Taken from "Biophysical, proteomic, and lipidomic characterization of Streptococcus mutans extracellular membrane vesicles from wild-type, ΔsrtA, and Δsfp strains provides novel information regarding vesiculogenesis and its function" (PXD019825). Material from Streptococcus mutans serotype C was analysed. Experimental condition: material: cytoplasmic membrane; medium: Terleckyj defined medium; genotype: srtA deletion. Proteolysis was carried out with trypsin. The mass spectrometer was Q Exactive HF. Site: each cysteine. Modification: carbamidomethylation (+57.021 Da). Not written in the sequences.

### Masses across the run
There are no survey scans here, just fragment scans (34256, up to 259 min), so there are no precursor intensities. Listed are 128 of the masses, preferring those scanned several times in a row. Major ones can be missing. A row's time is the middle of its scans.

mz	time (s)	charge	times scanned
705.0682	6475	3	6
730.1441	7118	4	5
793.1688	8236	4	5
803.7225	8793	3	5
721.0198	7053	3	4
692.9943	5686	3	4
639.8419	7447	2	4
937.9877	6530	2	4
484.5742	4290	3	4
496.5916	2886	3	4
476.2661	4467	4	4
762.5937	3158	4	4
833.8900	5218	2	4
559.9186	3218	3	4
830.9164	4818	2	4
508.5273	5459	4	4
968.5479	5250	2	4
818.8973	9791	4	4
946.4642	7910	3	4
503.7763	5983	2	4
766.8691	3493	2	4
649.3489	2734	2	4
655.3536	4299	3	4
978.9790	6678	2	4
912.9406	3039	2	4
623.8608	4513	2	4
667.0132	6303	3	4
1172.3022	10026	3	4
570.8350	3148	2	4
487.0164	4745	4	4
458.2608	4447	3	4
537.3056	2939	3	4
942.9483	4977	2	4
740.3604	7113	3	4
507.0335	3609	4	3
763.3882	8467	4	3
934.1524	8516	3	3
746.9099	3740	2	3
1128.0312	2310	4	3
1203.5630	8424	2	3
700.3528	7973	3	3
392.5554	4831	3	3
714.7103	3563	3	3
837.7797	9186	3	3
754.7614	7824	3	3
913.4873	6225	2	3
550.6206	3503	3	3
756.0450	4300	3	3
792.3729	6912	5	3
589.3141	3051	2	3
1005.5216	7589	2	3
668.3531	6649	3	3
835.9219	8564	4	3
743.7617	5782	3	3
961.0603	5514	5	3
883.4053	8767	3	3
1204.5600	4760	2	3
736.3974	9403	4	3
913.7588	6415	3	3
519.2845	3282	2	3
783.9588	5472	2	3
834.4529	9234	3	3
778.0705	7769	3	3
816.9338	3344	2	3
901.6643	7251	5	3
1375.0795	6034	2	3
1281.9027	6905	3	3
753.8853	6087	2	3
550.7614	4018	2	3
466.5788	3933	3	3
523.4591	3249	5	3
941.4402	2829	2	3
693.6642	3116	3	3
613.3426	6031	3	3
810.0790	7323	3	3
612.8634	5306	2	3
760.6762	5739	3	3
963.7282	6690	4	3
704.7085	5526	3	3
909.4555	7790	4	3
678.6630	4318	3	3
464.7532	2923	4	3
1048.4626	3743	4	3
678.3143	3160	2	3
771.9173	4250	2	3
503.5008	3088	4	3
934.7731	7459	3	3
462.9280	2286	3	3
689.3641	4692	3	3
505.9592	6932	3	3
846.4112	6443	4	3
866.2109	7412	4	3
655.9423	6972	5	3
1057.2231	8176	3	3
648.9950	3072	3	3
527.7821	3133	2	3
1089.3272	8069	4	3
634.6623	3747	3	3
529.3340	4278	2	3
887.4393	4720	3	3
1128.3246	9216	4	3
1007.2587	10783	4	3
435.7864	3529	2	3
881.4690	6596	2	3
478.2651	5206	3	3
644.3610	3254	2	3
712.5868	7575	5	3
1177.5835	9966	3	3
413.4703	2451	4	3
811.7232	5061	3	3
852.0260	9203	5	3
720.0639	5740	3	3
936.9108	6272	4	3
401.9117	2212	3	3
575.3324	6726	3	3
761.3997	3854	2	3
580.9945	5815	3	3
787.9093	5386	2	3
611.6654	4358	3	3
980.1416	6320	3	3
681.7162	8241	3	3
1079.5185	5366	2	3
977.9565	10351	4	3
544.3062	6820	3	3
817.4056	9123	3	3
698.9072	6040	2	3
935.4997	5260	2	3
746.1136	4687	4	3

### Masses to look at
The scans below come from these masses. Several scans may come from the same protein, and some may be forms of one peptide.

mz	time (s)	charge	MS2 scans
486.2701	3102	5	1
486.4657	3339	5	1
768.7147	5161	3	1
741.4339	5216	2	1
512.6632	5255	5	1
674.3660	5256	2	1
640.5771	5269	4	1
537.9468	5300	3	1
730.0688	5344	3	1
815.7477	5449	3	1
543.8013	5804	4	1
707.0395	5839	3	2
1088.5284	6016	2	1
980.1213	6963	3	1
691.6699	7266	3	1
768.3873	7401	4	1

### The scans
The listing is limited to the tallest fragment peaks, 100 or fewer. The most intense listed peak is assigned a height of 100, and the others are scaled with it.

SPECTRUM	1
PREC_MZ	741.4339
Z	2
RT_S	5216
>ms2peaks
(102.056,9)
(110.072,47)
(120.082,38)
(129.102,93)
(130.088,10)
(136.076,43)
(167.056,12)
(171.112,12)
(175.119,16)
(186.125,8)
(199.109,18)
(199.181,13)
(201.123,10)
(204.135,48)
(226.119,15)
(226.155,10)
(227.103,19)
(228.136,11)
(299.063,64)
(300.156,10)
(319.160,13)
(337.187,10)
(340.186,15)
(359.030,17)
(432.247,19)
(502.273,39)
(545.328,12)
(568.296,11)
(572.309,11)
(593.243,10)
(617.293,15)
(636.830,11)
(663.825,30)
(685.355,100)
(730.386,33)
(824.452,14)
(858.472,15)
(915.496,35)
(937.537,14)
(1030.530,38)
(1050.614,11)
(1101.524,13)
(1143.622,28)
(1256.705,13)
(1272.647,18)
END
Suggested sequence: KPEELINIILDGK, 99%
Assigned peaks:
102.056: imm. E
129.102: y1-H2O
130.088: y1-NH3
186.125: y2-H2O
204.135: y2
226.155: b2
319.160: y3
337.187: b3-H2O
432.247: y4
545.328: y5
824.452: b7
937.537: b8
1050.614: b9
1256.705: y11

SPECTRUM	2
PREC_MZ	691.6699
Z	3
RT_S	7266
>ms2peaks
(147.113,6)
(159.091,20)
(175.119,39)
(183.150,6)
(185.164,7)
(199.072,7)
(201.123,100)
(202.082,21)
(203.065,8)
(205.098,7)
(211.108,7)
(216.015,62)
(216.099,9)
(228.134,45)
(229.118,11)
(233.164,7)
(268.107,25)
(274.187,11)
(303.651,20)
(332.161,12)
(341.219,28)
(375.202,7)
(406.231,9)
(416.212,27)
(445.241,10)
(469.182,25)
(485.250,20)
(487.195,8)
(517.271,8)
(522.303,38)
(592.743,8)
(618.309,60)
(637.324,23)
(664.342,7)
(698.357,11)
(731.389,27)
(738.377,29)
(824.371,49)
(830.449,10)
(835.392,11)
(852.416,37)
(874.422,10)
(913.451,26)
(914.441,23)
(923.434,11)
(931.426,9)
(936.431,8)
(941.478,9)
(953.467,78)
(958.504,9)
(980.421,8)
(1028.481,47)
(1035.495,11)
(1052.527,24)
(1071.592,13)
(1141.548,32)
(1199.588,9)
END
Suggested sequence: DISDSISNVLDSQNVFYR isolated at M+1, 90%
Assigned peaks:
175.119: y1
201.123: a2
211.108: b2-H2O
229.118: b2
485.250: y3
698.357: y5
913.451: y7
931.426: b9
1028.481: y8
1141.548: y9

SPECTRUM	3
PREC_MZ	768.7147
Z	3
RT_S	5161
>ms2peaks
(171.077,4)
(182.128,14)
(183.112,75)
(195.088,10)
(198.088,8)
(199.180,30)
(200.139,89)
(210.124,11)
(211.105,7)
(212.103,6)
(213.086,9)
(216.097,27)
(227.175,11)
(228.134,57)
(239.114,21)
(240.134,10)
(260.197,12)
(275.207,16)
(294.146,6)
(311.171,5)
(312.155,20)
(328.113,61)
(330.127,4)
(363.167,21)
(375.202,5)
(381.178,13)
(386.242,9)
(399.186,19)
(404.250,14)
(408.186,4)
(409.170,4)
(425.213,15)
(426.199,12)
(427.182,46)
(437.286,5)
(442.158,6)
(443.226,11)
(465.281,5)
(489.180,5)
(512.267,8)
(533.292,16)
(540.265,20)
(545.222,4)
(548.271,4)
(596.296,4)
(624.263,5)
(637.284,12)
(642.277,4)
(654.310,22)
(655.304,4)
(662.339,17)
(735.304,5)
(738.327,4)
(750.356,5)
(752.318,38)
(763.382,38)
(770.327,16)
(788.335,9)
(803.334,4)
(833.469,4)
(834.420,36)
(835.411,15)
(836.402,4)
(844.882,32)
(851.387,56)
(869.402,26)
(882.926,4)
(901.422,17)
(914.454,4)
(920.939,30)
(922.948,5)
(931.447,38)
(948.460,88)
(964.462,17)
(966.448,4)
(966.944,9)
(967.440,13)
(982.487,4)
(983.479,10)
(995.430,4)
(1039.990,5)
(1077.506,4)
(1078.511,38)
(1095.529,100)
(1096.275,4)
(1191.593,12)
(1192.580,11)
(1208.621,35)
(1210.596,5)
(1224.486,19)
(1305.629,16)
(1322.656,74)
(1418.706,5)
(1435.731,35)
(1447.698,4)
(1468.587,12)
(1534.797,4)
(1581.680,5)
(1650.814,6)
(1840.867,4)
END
Suggested sequence: QVTNPDDVINLFNATEEEKK, 99%
Assigned peaks:
198.088: internal TN-H2O
200.139: a2
210.124: b2-H2O
211.105: b2-NH3
212.103: internal NP
213.086: internal PD
216.097: internal TN
228.134: b2
275.207: y2
311.171: b3-H2O
312.155: b3-NH3
328.113: internal PDD
330.127: internal DDV
375.202: internal NLF
386.242: y3-H2O
404.250: y3
425.213: b4-H2O
426.199: b4-NH3
427.182: internal PDDV
442.158: internal NPDD
443.226: b4
489.180: internal TEEE
533.292: y4
540.265: internal PDDVI
548.271: y9++
596.296: y10-NH3++
637.284: b6-H2O
654.310: internal PDDVIN
655.304: b6
662.339: y5
752.318: b7-H2O
763.382: y6
770.327: b7
834.420: y7
851.387: b8-H2O
869.402: b8
882.926: y15++
922.948: y16-NH3++
931.447: y16++
948.460: y8
964.462: b9-H2O
982.487: b9
1077.506: y9-H2O
1078.511: b10-H2O
1095.529: y9
1191.593: b11-H2O
1192.580: b11-NH3
1208.621: y10
1305.629: y11-NH3
1322.656: y11
1418.706: y12-NH3
1435.731: y12
1534.797: y13

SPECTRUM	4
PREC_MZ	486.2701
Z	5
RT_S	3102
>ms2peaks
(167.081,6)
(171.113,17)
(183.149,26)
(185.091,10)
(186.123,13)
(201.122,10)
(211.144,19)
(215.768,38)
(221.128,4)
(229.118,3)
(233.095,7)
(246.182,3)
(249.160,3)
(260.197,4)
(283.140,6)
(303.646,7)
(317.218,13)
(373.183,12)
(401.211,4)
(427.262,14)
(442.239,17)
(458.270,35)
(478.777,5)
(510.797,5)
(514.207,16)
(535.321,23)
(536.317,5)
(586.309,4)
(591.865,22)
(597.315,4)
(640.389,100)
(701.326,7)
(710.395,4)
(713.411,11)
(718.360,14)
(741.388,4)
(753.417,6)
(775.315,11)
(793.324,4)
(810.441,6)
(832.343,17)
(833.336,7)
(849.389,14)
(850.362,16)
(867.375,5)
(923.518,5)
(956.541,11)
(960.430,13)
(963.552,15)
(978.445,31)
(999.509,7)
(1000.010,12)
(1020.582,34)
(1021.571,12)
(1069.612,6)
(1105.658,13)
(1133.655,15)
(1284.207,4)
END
Suggested sequence: AVEMDRFNGKPLISRPVAEGIK, 90%
Assigned peaks:
171.113: b2
260.197: y2
317.218: y3
427.262: y12+++
478.777: y9++
535.321: y10++
591.865: y11++
640.389: y12++
713.411: y7
849.389: b7
956.541: y9

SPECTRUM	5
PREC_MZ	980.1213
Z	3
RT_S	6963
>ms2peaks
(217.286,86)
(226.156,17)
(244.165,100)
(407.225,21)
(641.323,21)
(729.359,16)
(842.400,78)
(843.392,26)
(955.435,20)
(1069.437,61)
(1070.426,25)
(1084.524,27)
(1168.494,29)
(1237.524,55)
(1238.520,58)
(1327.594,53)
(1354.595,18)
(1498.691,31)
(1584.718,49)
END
Suggested sequence: DSYHGTFFGGVSVSGIDQEINSSFYPK, 90%
Assigned peaks:
244.165: y2
407.225: y3
641.323: y5
842.400: y7
1069.437: b10
1084.524: y9
1168.494: b11
1237.524: b12-H2O
1238.520: b12-H2O isotope
1327.594: y11
1354.595: b13
1584.718: y14

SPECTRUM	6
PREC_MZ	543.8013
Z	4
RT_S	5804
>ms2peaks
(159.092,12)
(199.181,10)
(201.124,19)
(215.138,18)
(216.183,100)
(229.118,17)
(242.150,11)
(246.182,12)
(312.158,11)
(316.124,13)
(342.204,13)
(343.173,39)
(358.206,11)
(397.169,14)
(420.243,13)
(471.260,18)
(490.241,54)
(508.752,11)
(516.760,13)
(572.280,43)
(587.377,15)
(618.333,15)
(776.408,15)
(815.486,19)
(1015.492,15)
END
Suggested sequence: KRADFPNADQLTDLLQVVK isolated at M+1, 80%
Assigned peaks:
246.182: y2
471.260: b4
572.280: b10++
618.333: b5
1015.492: b9

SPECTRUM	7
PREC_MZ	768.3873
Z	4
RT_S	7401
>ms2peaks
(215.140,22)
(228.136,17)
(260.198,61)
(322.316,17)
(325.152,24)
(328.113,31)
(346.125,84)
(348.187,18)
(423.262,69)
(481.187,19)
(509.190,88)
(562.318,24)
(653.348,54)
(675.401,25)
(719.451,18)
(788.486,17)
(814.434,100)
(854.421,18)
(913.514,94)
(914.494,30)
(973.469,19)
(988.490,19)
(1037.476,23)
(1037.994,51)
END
Suggested sequence: TMEHFSTQNGNLLGLESANIVLDYYLK, 60%
Assigned peaks:
260.198: y2
423.262: y3
481.187: b4-H2O
814.434: y6
913.514: y7

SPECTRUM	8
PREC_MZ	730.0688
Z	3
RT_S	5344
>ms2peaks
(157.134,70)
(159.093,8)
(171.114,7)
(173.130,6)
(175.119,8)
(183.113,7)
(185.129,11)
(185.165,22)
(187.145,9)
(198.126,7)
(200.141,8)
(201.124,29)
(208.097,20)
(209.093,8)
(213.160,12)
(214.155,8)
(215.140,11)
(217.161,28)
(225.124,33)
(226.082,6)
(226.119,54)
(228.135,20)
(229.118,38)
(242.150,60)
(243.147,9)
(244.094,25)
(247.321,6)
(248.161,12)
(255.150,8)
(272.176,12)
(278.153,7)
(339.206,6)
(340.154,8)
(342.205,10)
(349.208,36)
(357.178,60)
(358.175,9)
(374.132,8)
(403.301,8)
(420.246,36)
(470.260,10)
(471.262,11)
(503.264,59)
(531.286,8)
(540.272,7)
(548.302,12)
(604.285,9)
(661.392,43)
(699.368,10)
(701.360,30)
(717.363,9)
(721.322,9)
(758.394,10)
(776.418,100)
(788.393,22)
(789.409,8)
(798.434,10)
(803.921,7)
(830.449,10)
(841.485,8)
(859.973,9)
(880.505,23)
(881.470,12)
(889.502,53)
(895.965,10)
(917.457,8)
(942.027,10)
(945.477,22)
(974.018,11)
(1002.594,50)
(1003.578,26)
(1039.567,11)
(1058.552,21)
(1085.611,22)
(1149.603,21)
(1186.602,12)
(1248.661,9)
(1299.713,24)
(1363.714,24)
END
Suggested sequence: IQDLLNKDVM(ox)LLDLQATTK, 99%
Assigned peaks:
200.141: internal LN-CO
201.124: internal DL-CO
214.155: a2
225.124: b2-NH3
228.135: internal LN
229.118: internal DL
242.150: b2
243.147: internal NK
244.094: internal QD
248.161: y2
340.154: b3-NH3
342.205: internal DLL
349.208: y3
357.178: b3
358.175: internal NKD
420.246: y4
470.260: b4
531.286: y5-NH3
548.302: y5
661.392: y6
758.394: y7-H2O
776.418: y7
859.973: y15++
889.502: y8
942.027: y17-CH4SO++
974.018: y17++
1002.594: y9
1039.567: b9
1149.603: y10
1186.602: b10
1299.713: b11
1363.714: y12

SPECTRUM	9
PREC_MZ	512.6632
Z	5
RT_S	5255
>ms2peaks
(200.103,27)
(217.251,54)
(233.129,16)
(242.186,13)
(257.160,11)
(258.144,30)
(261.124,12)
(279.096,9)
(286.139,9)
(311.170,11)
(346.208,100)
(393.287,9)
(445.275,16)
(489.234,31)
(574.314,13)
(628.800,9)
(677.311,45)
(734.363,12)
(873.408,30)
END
Suggested sequence: KLPYLDIHSFQHDIYDEVAQK, 60%
Assigned peaks:
242.186: b2
257.160: y2-H2O
258.144: y2-NH3
346.208: y3
445.275: y4
489.234: internal PYLD
574.314: y5

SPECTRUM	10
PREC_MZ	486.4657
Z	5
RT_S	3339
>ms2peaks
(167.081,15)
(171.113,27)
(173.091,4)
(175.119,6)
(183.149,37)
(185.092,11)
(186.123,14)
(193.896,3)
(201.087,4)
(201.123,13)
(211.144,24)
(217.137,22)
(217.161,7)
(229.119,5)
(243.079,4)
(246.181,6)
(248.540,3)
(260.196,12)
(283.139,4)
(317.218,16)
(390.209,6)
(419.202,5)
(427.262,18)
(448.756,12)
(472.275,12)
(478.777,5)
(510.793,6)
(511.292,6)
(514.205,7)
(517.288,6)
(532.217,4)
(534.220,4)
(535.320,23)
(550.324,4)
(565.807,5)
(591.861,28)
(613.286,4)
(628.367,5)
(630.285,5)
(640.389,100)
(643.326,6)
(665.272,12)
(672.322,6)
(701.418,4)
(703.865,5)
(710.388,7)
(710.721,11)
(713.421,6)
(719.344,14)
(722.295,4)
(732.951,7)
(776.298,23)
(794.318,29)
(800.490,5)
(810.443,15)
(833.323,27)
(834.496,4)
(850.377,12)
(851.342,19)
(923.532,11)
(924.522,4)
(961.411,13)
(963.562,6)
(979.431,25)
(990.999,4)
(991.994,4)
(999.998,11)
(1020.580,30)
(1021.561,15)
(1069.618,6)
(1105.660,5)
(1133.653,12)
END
Against scan 4, the neutral mass is about 0.98 Da heavier. Recurring here: that scan's y2, y3, y7, y9++, y10++, y11++, y12++ and y12+++.
Suggested sequence: AVEMDRFN(deam)GKPLISRPVAEGIK, 75%; alternatively AVEMDR(cit)FNGKPLISRPVAEGIK, 15%
The doubt is over which residue is modified.
Assigned peaks (top candidate):
171.113: b2
260.196: y2
317.218: y3
419.202: internal DRF
427.262: y12+++
478.777: y9++
517.288: y5
532.217: internal EMDR
535.320: y10++
591.861: y11++
628.367: y17+++
640.389: y12++
710.388: y19+++
710.721: y19+++ isotope
713.421: y7
732.951: y14++
1069.618: y10

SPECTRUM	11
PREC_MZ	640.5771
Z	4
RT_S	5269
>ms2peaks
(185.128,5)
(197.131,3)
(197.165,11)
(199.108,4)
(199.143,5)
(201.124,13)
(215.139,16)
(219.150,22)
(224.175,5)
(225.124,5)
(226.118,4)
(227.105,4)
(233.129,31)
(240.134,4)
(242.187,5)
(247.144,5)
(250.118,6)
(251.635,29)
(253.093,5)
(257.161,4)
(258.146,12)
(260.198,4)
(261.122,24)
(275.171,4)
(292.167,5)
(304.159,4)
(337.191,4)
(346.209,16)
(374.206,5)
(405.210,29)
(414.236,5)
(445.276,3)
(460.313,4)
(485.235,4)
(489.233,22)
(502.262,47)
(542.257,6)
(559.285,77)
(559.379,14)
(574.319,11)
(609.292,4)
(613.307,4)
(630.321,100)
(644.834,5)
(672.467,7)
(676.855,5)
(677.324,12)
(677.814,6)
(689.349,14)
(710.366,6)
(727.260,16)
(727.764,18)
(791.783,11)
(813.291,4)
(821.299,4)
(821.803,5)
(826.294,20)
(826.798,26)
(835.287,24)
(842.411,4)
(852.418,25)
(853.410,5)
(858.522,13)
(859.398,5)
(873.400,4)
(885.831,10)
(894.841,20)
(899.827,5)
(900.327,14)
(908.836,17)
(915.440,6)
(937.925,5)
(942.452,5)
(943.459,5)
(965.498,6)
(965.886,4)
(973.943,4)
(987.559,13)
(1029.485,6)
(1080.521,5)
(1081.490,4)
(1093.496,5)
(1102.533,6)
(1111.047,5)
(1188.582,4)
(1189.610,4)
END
Suggested sequence: KLPYLDIHSFQHDIYDEVAQK, 90%
Assigned peaks:
224.175: b2-H2O
242.187: b2
257.161: y2-H2O
258.146: y2-NH3
275.171: y2
346.209: y3
445.276: y4
574.319: y5
609.292: y10++
689.349: y6
852.418: y7
915.440: y15++
965.498: y8
1029.485: y17++
1080.521: y9
1102.533: y18-NH3++
1111.047: y18++

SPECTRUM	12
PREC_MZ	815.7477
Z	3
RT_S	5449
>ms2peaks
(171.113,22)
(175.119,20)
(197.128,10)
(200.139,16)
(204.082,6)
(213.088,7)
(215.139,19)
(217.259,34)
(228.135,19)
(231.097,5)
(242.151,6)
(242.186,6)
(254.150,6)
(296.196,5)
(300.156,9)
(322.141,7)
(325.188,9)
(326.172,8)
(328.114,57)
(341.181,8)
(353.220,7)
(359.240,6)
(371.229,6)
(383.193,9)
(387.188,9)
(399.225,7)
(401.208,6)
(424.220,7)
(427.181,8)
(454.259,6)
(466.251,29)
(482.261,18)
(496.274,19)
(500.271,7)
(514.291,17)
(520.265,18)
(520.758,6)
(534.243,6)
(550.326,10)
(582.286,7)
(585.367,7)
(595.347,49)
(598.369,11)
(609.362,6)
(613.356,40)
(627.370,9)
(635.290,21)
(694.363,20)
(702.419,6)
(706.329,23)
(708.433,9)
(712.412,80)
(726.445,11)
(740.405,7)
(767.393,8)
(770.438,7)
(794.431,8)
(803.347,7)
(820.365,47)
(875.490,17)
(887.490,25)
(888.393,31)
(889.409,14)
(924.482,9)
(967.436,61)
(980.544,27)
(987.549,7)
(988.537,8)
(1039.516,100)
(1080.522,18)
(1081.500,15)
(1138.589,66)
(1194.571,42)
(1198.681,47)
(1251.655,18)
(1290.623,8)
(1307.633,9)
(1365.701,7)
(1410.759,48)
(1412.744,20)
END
Suggested sequence: LRQVTNPDDVINLFNATEEEK, 99%
Assigned peaks:
328.114: internal PDD
387.188: y3-H2O
427.181: internal PDDV
520.265: b9++
534.243: y4
598.369: b5
635.290: y5
706.329: y6
712.412: b6
803.347: y7-NH3
820.365: y7
924.482: b8
967.436: y8
1039.516: b9
1080.522: y9
1138.589: b10
1194.571: y10
1251.655: b11
1290.623: y11-NH3
1307.633: y11
1365.701: b12

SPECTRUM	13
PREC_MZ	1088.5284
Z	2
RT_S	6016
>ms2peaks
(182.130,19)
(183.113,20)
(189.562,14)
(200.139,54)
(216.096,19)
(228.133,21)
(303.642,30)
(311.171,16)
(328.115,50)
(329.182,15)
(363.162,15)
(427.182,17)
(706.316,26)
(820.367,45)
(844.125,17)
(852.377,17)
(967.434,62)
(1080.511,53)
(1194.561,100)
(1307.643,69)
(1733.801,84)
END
Compared with scan 3, this peptide measures about 128.08 Da lighter. Recurring here: that scan's b2. Moved by the same mass: scan 3's y8 to 820.367 (y7 here), y9 to 967.434 (y8 here), y11 to 1194.561 (y10 here), y12 to 1307.643 (y11 here).
Suggested sequence: QVTNPDDVINLFNATEEEK, 99%
Assigned peaks:
200.139: a2
216.096: internal TN
228.133: b2
311.171: b3-H2O
328.115: internal PDD
329.182: b3
427.182: internal PDDV
706.316: y6
820.367: y7
852.377: b8-NH3
967.434: y8
1080.511: y9
1194.561: y10
1307.643: y11
1733.801: y15

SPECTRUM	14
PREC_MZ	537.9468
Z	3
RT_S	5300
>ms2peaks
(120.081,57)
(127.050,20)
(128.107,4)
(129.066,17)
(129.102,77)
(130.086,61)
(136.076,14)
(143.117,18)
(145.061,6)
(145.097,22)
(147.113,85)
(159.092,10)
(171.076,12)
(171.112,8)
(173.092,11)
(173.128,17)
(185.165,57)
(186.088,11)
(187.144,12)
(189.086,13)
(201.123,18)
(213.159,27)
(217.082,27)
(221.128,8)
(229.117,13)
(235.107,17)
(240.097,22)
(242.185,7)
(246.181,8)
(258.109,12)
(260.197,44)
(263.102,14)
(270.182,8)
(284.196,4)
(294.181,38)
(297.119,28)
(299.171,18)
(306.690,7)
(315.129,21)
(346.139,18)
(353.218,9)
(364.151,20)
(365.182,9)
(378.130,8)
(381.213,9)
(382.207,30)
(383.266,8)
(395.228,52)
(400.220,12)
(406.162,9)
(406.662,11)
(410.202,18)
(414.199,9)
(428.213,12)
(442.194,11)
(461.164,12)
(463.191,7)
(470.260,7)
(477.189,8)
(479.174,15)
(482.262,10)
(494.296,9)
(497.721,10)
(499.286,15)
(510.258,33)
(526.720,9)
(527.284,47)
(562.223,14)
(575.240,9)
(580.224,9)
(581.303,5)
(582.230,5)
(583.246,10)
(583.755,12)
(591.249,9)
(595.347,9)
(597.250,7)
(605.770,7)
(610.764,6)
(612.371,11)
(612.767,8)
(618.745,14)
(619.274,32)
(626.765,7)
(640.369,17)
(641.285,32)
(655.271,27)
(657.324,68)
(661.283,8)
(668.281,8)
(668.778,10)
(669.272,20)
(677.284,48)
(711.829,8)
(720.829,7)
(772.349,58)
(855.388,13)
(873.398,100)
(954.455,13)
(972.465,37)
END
Suggested sequence: LVEQGIVTDFDTFK, 99%
Assigned peaks:
120.081: imm. F
129.102: y1-H2O
130.086: y1-NH3
147.113: y1
185.165: a2
213.159: b2
270.182: internal GIV
294.181: y2
297.119: internal EQG-H2O
299.171: internal QGI
315.129: internal EQG
346.139: internal TDF-H2O
364.151: internal TDF
378.130: internal DFD
395.228: y3
414.199: internal VEQG
428.213: internal EQGI
470.260: b4
479.174: internal TDFD
499.286: a5
510.258: y4
527.284: b5
612.371: a6
640.369: b6
657.324: y5
772.349: y6
855.388: y7-H2O
873.398: y7
954.455: y8-H2O
972.465: y8

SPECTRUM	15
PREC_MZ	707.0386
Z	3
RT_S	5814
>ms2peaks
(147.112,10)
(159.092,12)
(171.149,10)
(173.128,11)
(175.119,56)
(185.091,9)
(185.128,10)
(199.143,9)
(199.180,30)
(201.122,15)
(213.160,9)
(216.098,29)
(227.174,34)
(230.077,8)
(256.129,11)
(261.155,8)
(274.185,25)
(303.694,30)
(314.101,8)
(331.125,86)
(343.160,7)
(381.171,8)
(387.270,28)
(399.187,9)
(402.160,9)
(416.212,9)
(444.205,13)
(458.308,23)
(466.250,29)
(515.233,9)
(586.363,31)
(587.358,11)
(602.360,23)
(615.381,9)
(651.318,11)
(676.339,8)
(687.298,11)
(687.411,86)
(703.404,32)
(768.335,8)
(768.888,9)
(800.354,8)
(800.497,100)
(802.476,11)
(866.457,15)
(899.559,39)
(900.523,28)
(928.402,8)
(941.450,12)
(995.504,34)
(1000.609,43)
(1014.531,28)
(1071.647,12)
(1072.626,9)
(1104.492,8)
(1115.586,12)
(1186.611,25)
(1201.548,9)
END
Suggested sequence: none found

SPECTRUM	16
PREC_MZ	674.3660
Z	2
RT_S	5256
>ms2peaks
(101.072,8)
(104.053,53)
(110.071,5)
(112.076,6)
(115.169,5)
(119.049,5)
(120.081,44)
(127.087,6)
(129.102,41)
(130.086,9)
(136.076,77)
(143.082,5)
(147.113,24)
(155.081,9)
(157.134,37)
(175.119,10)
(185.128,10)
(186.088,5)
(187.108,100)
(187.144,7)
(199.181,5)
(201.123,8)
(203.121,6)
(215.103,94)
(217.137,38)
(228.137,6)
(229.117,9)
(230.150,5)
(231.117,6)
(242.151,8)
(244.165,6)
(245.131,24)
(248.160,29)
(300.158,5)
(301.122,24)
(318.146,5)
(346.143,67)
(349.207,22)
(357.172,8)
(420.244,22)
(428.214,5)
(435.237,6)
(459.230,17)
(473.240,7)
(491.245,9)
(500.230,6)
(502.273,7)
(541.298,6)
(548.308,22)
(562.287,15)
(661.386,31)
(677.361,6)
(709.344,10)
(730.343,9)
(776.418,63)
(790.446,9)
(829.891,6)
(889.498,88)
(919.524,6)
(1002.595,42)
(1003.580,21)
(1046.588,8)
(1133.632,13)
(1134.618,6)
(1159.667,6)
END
Against scan 8, the neutral mass is about 840.47 Da lighter. Recurring here: that scan's y2, y3, y4, y5, y6, y7, y8 and y9. Shifted by that mass: scan 8's b10 to 346.143 (b3 here).
Suggested sequence: DVMLLDLQATTK, 99%
Assigned peaks:
101.072: imm. Q
104.053: imm. M
129.102: y1-H2O
130.086: y1-NH3
147.113: y1
187.108: a2
201.123: internal LD-CO
203.121: internal VM-CO
215.103: b2
217.137: internal ML-CO
229.117: internal LD
230.150: y2-H2O
231.117: internal VM
242.151: internal LQ
245.131: internal ML
248.160: y2
318.146: a3
346.143: b3
349.207: y3
420.244: y4
428.214: internal DLQA
459.230: b4
473.240: internal MLLD
548.308: y5
661.386: y6
776.418: y7
889.498: y8
1002.595: y9
1133.632: y10

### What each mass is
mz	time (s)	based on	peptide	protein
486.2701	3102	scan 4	AVEMDRFNGKPLISRPVAEGIK	fxpC
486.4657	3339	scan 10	AVEMDRFN(deam)GKPLISRPVAEGIK (site uncertain)	fxpC
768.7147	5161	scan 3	QVTNPDDVINLFNATEEEKK	fxpC
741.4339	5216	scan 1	KPEELINIILDGK	fxpC
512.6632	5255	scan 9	KLPYLDIHSFQHDIYDEVAQK (uncertain)	Aminotransferase (Q8DVT9), if the peptide is right
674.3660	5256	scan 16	DVMLLDLQATTK	fxpC
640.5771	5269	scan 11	KLPYLDIHSFQHDIYDEVAQK	Aminotransferase (Q8DVT9)
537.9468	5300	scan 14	LVEQGIVTDFDTFK	fxpC
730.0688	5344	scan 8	IQDLLNKDVM(ox)LLDLQATTK	fxpC
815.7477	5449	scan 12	LRQVTNPDDVINLFNATEEEK	fxpC
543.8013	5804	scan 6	KRADFPNADQLTDLLQVVK isolated at M+1 (uncertain)	Malolactic enzyme (A0AAX1K1Q5), if the peptide is right
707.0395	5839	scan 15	no label	-
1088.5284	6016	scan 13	QVTNPDDVINLFNATEEEK	fxpC
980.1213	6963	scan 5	DSYHGTFFGGVSVSGIDQEINSSFYPK	Aminotransferase (Q8DVT9)
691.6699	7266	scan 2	DISDSISNVLDSQNVFYR isolated at M+1	Aminotransferase (Q8DVT9)
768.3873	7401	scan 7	TMEHFSTQNGNLLGLESANIVLDYYLK (uncertain)	Aminotransferase (Q8DVT9), if the peptide is right

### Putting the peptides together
- Scans 1, 3, 4, 8, 10, 12, 13, 14 and 16: 8 peptides of IIABC fructose/xylitol-PTS (fxpC, Q8KWT9). These scans cover residues 3-21, 32-45, 133-154 and 232-266 of its 655 residues.
- Scans 2, 5 and 11: 3 peptides of Aminotransferase (SMU_376, Q8DVT9). These scans cover residues 70-90, 136-162 and 325-342 of its 412 residues. Scans 7 and 9 may belong here too.